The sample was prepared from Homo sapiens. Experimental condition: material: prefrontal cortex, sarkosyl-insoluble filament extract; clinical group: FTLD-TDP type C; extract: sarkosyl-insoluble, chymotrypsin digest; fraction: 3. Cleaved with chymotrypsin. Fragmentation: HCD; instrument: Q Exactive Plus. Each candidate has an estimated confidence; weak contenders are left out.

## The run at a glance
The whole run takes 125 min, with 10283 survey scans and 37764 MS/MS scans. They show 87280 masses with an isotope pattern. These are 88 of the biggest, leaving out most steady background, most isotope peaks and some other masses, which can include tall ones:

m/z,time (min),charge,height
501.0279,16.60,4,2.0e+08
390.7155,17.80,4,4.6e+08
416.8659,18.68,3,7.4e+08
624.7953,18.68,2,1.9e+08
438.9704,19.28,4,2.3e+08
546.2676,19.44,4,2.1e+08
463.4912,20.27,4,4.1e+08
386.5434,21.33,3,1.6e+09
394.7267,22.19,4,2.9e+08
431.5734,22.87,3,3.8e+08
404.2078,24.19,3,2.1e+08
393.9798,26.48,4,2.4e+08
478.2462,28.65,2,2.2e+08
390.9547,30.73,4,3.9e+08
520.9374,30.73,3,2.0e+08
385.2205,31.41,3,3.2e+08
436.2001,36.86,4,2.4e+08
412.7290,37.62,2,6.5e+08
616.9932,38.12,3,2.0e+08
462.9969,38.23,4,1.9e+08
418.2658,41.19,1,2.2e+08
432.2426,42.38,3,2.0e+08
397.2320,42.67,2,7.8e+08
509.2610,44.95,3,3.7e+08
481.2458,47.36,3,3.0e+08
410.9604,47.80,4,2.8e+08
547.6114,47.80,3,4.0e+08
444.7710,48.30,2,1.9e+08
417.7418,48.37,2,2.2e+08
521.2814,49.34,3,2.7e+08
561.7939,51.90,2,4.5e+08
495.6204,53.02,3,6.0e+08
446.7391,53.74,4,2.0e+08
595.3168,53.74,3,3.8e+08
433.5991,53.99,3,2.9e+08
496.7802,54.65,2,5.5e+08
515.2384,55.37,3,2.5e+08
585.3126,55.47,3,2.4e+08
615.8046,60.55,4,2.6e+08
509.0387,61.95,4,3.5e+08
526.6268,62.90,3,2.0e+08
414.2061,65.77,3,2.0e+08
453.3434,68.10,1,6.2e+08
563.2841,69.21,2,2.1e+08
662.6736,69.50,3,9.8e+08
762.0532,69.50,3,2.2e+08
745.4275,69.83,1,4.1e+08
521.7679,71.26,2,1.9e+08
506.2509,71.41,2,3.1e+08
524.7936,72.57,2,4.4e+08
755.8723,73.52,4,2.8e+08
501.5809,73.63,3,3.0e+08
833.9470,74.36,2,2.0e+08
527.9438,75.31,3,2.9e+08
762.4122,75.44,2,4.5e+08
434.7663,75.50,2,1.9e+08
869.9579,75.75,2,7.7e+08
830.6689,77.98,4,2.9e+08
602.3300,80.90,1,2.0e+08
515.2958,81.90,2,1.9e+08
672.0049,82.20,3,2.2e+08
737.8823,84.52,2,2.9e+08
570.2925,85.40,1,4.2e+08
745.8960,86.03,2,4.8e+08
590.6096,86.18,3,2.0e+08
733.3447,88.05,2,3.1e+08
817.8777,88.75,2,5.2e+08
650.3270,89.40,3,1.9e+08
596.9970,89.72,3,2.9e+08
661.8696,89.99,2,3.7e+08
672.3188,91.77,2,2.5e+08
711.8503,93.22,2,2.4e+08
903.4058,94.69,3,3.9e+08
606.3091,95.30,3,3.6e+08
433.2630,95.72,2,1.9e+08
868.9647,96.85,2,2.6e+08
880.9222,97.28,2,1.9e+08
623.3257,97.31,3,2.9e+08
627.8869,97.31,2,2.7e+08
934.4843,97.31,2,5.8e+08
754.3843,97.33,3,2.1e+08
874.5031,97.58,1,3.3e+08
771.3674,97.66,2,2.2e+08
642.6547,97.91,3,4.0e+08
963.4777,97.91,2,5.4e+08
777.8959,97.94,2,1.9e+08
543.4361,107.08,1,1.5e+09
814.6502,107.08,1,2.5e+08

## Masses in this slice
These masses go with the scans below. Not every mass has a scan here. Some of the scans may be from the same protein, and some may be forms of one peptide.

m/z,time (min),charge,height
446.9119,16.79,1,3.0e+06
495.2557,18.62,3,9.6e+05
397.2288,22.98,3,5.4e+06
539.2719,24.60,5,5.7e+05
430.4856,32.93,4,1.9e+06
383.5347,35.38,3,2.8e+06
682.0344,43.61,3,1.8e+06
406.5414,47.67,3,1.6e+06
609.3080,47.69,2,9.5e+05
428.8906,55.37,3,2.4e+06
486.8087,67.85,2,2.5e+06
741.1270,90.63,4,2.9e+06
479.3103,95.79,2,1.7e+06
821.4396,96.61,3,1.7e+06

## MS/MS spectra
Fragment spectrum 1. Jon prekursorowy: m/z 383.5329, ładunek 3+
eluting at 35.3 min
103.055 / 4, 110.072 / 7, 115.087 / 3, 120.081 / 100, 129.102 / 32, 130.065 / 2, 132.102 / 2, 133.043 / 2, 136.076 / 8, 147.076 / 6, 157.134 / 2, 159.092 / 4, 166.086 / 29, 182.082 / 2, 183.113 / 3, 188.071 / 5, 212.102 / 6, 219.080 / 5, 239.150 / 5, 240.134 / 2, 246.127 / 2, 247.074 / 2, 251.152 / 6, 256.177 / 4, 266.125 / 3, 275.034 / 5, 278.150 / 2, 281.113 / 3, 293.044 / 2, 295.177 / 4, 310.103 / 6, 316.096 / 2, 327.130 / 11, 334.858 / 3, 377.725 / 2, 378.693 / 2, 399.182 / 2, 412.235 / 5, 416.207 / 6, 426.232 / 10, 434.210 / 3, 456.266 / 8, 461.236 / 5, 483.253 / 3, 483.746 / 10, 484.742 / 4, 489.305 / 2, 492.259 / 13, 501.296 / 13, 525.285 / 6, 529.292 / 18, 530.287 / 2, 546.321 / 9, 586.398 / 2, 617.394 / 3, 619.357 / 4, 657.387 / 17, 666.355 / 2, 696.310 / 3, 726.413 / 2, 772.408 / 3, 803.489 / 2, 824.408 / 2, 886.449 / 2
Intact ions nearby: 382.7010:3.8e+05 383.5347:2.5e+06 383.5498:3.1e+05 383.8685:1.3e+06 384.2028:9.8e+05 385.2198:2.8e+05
Interpretation: VRC(cam)IKPNDF
Posterior probability: 98%
Other contenders: none in contention
Assignments:
b2-NH3++ 120.081
C(cam) immonium 133.043
y1 166.086
PN internal 212.102
b2-NH3 239.150
b2 256.177
y2 281.113
PND internal 327.130
b6++ 377.725
b3-NH3 399.182
b3 416.207
b7-NH3++ 426.232
b8-H2O++ 483.253
b8-NH3++ 483.746
b8++ 492.259
a4 501.296
b4 529.292
b5 657.387

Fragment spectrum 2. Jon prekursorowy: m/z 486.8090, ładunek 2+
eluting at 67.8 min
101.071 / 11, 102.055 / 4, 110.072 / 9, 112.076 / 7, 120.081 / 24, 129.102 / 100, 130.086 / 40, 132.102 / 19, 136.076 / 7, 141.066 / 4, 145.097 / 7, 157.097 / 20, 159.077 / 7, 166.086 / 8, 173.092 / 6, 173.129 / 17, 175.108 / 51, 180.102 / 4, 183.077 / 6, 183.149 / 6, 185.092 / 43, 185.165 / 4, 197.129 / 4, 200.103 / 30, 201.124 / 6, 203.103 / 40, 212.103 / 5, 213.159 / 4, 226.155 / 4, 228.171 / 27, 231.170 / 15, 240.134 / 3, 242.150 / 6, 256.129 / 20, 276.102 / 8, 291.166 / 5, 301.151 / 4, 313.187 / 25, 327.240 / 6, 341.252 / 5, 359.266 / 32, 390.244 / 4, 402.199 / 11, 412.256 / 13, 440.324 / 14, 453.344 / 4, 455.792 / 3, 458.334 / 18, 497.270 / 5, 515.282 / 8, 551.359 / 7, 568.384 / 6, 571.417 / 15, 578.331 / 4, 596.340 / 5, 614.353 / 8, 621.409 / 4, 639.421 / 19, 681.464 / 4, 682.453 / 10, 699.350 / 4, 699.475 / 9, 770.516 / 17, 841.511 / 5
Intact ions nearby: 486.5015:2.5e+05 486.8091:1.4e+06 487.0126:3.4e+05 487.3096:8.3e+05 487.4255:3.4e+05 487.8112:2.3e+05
Interpretation: TTAQIVKVL
Posterior probability: 99%
Other contenders: none in contention
Assignments:
Q immonium 101.071
y1 132.102
TA-CO internal 145.097
TA internal 173.092
a2 175.108
b2-H2O 185.092
AQ internal 200.103
b2 203.103
y2-H2O 213.159
VK internal 228.171
y2 231.170
QI internal 242.150
b3-H2O 256.129
TAQ internal 301.151
AQI internal 313.187
VKV internal 327.240
y3-H2O 341.252
y3 359.266
b4 402.199
b8-H2O++ 412.256
y4-H2O 440.324
y4 458.334
b5-H2O 497.270
b5 515.282
y5 571.417
b6-H2O 596.340
b6 614.353
y6-NH3 682.453
y6 699.475
y7 770.516
b8 841.511

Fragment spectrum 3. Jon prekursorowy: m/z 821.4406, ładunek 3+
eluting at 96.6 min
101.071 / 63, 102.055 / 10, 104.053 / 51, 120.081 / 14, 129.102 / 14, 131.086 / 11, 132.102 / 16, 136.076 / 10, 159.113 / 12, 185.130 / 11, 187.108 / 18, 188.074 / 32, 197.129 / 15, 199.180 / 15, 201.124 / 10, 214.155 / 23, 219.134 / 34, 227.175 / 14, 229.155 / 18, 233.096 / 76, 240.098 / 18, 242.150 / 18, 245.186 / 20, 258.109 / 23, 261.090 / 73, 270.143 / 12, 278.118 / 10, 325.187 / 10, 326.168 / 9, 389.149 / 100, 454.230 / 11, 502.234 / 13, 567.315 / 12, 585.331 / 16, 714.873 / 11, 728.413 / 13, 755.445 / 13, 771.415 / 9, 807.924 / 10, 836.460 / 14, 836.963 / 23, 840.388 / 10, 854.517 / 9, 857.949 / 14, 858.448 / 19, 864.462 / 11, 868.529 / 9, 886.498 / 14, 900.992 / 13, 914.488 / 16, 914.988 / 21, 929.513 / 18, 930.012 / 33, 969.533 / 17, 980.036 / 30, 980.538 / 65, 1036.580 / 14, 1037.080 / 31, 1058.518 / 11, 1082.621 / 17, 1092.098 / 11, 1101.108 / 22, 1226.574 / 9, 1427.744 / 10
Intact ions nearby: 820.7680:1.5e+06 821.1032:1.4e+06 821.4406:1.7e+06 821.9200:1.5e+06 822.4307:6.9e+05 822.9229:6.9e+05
Interpretation: MEQLTSVSEELDVRKEEVLIL via the M+2 peak
Posterior probability: 90%
Other contenders: none in contention
Assignments:
Q immonium 101.071
E immonium 102.055
M immonium 104.053
y1 132.102
y2-H2O 227.175
a2 233.096
y2 245.186
b2 261.090
b3 389.149
b4 502.234
y14++ 836.460
y14++ iso1 836.963
y16++ 929.513
y16++ iso1 930.012
y17++ 980.036
y17++ iso1 980.538
y18++ 1036.580
y18++ iso1 1037.080
y19-NH3++ 1092.098

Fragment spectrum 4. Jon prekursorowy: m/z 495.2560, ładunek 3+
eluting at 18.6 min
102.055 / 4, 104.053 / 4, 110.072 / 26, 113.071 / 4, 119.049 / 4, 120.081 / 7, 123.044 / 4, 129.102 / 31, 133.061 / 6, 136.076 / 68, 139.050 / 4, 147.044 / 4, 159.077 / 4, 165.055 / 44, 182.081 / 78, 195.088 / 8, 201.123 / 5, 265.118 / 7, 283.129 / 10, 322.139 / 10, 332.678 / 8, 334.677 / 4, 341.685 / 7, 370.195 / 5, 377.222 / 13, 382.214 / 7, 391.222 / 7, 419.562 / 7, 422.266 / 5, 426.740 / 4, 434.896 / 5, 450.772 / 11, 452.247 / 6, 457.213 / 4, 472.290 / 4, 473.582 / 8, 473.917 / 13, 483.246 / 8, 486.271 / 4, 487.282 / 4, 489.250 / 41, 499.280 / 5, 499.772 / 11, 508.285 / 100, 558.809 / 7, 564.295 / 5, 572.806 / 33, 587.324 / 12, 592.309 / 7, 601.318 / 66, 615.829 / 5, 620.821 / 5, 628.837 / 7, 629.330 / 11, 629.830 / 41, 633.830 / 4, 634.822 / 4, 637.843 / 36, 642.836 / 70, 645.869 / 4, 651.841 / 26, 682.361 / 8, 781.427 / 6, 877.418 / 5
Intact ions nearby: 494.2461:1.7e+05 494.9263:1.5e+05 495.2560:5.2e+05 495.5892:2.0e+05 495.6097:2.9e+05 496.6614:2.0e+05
Interpretation: RKRTSSIADEGTY
Posterior probability: 90%
Other contenders: none in contention
Assignments:
E immonium 102.055
Y immonium 136.076
GT internal 159.077
y1 182.081
SI internal 201.123
y2-H2O 265.118
y2 283.129
y3-H2O 322.139
b8++ 450.772
p-H2O+++ 489.250
b9-H2O++ 499.280
b9-NH3++ 499.772
b9++ 508.285
b10-NH3++ 564.295
b10++ 572.806
b11-H2O++ 592.309
b11++ 601.318
b12-H2O++ 642.836
b12++ 651.841

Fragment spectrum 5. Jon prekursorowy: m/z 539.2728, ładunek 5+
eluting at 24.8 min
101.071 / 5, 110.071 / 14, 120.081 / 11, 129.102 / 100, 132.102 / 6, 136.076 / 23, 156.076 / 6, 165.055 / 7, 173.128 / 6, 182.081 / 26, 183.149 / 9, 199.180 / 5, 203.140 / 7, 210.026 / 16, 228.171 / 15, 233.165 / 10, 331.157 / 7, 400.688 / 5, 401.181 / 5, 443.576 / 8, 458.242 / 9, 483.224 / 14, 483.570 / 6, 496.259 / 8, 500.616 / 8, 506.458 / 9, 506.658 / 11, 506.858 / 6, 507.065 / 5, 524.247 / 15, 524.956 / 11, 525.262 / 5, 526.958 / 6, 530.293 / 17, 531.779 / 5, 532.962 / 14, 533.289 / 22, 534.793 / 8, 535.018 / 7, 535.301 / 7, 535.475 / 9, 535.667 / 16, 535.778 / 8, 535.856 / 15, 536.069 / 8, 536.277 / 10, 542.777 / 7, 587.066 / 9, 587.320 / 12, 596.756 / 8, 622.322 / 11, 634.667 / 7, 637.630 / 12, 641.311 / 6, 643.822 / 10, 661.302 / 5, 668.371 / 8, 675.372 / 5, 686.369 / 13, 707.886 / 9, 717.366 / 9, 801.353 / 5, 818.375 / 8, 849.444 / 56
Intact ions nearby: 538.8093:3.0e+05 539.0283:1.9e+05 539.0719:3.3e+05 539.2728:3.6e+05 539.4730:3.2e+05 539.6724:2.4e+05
Interpretation: RKDLEQTRSEKKC(cam)IEEHADRY via the M+1 peak
Posterior probability: 90%
Other contenders: none in contention
Assignments:
Q immonium 101.071
H immonium 110.071
Y immonium 136.076
y1 182.081
y5++ 331.157
y11+++ 483.570
b12+++ 500.616
y4 524.247
p-H2O^5 535.475
p-NH3^5 535.667
y9++ 596.756
b10++ 622.322
b15+++ 634.667
y15+++ 641.311
y5 661.302
b11++ 686.369

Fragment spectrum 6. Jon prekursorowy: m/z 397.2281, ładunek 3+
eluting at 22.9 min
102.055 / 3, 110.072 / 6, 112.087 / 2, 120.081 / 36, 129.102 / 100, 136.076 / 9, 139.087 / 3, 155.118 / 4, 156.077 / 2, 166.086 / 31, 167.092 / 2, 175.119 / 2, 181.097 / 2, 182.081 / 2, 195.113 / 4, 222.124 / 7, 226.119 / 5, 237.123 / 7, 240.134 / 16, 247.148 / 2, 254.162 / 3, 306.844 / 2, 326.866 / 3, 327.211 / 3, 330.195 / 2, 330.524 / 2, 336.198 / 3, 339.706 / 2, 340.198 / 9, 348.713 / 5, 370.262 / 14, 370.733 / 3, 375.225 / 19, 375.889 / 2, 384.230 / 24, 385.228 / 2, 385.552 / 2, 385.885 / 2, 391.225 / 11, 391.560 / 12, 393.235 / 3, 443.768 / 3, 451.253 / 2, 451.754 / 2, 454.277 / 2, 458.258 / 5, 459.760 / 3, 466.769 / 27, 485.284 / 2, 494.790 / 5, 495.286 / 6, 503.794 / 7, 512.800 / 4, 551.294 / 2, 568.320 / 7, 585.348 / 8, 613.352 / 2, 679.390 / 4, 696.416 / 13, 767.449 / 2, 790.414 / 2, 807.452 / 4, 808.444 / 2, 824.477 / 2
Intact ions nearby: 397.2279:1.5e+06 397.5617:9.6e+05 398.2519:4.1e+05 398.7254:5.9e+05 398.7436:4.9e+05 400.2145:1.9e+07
Interpretation: EKPRLSNKAF
Posterior probability: 99%
Other contenders: none in contention
Assignments:
a1 102.055
R-NH3 immonium 112.087
F immonium 120.081
y1 166.086
y1 iso1 167.092
y2 237.123
y4++ 240.134
b4-H2O++ 247.148
y6++ 340.198
p-H2O+++ 391.225
p-NH3+++ 391.560
PRLS internal 454.277
y8-NH3++ 458.258
y8++ 466.769
b9-H2O++ 503.794
b9++ 512.800
PRLSN internal 568.320
y6 679.390
PRLSNK internal 696.416
b7-H2O 807.452
b7-NH3 808.444

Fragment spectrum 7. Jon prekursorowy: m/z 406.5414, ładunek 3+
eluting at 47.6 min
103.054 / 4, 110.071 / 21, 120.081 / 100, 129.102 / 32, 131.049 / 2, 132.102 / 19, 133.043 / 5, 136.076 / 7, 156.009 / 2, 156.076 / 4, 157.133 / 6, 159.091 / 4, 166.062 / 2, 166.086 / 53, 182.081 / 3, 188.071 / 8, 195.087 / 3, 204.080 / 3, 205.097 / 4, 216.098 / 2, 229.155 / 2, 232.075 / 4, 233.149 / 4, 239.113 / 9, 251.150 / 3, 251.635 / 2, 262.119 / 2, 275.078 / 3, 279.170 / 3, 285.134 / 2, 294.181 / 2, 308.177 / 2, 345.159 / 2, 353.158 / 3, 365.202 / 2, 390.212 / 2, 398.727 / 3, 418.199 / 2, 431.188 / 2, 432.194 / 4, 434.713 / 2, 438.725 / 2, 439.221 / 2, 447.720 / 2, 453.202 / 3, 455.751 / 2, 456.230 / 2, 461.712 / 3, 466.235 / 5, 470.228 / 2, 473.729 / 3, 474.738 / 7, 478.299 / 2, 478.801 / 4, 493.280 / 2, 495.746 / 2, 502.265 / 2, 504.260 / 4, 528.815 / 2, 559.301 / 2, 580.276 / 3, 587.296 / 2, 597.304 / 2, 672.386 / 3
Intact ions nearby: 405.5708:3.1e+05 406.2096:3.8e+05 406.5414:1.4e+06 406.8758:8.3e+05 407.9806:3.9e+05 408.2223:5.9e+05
Interpretation: NTHLNKC(cam)ALF
Posterior probability: 99%
Other contenders: none in contention
Assignments:
H immonium 110.071
F immonium 120.081
C(cam) immonium 133.043
y1 166.086
C(cam)A-CO internal 204.080
b2 216.098
C(cam)A internal 232.075
TH internal 239.113
HL internal 251.150
y2 279.170
C(cam)AL internal 345.159
b3 353.158
b7++ 434.713
b8-NH3++ 461.712
b4 466.235
b8++ 470.228
b5 580.276

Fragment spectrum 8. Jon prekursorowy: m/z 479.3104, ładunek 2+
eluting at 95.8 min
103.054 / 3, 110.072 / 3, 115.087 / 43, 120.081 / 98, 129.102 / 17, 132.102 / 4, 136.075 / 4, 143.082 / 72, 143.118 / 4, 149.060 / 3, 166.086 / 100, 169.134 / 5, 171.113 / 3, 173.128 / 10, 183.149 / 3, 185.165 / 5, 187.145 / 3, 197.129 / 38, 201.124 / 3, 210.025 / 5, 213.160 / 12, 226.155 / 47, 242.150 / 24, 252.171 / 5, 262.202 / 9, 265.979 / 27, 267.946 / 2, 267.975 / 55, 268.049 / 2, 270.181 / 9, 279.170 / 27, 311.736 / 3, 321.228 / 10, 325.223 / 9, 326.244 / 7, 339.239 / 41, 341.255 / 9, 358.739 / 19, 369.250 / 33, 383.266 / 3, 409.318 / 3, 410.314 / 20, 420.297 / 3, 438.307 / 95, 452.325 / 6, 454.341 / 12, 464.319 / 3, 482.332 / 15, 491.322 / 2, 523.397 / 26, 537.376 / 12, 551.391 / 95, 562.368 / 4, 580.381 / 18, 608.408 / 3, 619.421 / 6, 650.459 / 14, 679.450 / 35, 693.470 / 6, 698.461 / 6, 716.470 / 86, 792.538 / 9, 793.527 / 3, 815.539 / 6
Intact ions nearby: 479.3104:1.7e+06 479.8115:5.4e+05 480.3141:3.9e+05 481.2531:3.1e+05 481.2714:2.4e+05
Interpretation: AAVPKLVLF
Posterior probability: 99%
Other contenders: none in contention
Assignments:
a2 115.087
F immonium 120.081
b2 143.082
AV-CO internal 143.118
y1 166.086
VP-CO internal 169.134
AV internal 171.113
LV-CO internal 185.165
VP internal 197.129
LV internal 213.160
PK internal 226.155
b3 242.150
y2 279.170
VPK internal 325.223
LVL internal 326.244
PKL internal 339.239
KLV internal 341.255
y6++ 358.739
VPKL internal 438.307
KLVL internal 454.341
y4 491.322
PKLVL internal 551.391
b6-H2O 562.368
b6 580.381
y5 619.421
b7 679.450
y6 716.470
b8 792.538
y7 815.539

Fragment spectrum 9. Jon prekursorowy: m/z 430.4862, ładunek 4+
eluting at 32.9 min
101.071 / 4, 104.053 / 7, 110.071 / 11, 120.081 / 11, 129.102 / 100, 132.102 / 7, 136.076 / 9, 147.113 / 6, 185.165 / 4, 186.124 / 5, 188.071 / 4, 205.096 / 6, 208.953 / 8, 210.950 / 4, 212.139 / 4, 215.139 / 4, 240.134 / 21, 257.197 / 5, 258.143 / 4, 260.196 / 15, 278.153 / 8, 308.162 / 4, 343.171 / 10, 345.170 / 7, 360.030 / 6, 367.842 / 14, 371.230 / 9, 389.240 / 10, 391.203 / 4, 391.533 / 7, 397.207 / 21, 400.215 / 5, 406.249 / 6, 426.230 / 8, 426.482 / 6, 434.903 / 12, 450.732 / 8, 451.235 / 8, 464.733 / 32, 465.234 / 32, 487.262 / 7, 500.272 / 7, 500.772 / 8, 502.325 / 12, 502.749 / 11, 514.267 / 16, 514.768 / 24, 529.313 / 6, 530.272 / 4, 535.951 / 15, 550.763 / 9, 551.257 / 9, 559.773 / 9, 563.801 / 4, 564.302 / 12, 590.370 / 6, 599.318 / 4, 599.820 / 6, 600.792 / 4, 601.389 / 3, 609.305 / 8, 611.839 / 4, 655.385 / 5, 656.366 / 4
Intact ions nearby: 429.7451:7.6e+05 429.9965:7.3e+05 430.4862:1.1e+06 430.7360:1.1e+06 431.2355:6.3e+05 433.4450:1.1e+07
Interpretation: SDRKQTC(cam)KNVLEKL
Posterior probability: 99%
Other contenders: none in contention
Assignments:
Q immonium 101.071
y1 132.102
y2 260.196
b5++ 308.162
y3-H2O 371.230
y3 389.240
p-NH3++++ 426.230
p-NH3++++ iso1 426.482
b4 487.262
y4 502.325
b8++ 502.749
b9-H2O++ 550.763
b9-NH3++ 551.257
b9++ 559.773
b10-NH3++ 600.792
y5 601.389
b10++ 609.305

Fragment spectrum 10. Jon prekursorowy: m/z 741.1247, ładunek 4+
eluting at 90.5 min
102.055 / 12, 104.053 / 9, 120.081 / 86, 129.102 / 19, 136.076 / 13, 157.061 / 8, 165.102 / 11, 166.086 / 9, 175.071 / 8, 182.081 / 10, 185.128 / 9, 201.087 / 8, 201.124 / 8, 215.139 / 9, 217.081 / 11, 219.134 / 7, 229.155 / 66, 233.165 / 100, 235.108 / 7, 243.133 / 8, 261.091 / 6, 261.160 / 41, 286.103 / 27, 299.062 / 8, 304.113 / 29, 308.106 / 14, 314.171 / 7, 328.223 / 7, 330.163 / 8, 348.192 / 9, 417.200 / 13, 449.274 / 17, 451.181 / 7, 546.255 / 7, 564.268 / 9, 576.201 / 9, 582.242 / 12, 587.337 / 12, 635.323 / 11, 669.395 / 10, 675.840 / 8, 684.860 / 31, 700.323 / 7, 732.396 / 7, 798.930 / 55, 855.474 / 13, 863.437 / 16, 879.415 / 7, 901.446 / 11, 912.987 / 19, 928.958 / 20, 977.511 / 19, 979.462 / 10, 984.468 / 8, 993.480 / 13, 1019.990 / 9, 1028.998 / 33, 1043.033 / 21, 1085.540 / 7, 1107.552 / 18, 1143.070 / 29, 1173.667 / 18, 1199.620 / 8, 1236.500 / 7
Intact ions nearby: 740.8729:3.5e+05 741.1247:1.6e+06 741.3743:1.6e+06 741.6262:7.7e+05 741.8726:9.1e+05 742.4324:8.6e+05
Interpretation: IFSSEIAEMEDIPSRTEEPSEKKVPL
Posterior probability: 99%
Other contenders: none in contention
Assignments:
E immonium 102.055
M immonium 104.053
F immonium 120.081
SS-H2O internal 157.061
SS internal 175.071
IA internal 185.128
AE internal 201.087
EI-CO internal 215.139
SE internal 217.081
y2 229.155
a2 233.165
FS internal 235.108
EI internal 243.133
EM internal 261.091
b2 261.160
SSE-H2O internal 286.103
SSE internal 304.113
EIA internal 314.171
y3 328.223
b3 348.192
SSEI internal 417.200
y8++ 449.274
FSSE internal 451.181
b5-H2O 546.255
b5 564.268
PSEKKV internal 669.395
PSRTEE internal 700.323
y14++ 798.930
y15++ 855.474
y16++ 912.987
y17++ 977.511
y18++ 1043.033
y19++ 1107.552
y20++ 1143.070
y21++ 1199.620

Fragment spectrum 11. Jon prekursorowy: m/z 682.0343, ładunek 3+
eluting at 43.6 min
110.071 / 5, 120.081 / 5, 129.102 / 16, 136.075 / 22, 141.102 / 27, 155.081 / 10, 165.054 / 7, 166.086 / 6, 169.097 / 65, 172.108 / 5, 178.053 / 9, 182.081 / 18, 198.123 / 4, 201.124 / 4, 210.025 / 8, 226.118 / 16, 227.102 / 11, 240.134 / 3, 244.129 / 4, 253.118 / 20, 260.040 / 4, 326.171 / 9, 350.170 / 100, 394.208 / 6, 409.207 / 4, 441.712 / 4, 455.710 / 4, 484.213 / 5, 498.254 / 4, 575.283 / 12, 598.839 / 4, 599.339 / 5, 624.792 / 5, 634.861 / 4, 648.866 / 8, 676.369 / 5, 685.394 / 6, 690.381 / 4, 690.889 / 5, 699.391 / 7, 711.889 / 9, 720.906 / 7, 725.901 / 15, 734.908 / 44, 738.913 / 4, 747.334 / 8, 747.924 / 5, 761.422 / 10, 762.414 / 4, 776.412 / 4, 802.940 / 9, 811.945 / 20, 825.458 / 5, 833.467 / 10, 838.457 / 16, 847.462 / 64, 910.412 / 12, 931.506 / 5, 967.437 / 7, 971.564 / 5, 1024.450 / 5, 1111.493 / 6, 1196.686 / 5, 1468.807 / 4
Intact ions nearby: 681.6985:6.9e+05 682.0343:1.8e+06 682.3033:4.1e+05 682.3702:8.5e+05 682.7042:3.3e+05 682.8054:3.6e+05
Interpretation: RKALSEKSAPEVTAPGAPAY via the M+1 peak
Posterior probability: 98%
Other contenders: none in contention
Assignments:
Y immonium 136.075
AP-CO internal 141.102
PG internal 155.081
AP internal 169.097
y1 182.081
LS internal 201.124
APG internal 226.118
PE internal 227.102
APA internal 240.134
y2 253.118
PEV internal 326.171
y3 350.170
PGAPA internal 394.208
PEVTA internal 498.254
y6 575.283
b12++ 648.866
b6 685.394
b13-H2O++ 690.381
b13++ 699.391
b14-H2O++ 725.901
b14++ 734.908
b16-H2O++ 802.940
b16++ 811.945
b17-H2O++ 838.457
b17++ 847.462
b19++ 931.506
b9 971.564
b14 1468.807

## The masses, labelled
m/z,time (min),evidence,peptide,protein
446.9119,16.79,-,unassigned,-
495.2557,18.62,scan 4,RKRTSSIADEGTY,MYO5A
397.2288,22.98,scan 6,EKPRLSNKAF,MYO5A
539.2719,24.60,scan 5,RKDLEQTRSEKKC(cam)IEEHADRY via the M+1 peak,MYO5A
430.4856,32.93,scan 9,SDRKQTC(cam)KNVLEKL,MYO5A
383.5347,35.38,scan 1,VRC(cam)IKPNDF,MYO5A
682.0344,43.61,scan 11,RKALSEKSAPEVTAPGAPAY via the M+1 peak,MYO5A
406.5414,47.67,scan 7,NTHLNKC(cam)ALF,MYO5A
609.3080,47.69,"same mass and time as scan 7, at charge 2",NTHLNKC(cam)ALF,MYO5A
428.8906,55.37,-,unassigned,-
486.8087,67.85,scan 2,TTAQIVKVL,MYO5A
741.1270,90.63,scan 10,IFSSEIAEMEDIPSRTEEPSEKKVPL,MYO5A
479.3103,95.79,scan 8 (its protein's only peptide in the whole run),AAVPKLVLF,GAD1 (rests on one peptide)
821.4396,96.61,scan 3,MEQLTSVSEELDVRKEEVLIL via the M+2 peak,MYO5A

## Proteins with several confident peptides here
- Scans 1, 2, 3, 4, 5, 6, 7, 9, 10 and 11: 10 peptides of Unconventional myosin-Va (MYO5A, Q9Y4I1). These scans cover residues 529-548, 658-666, 721-734, 996-1016, 1125-1150, 1226-1245, 1249-1269, 1647-1659 and 1775-1783 of its 1855 residues.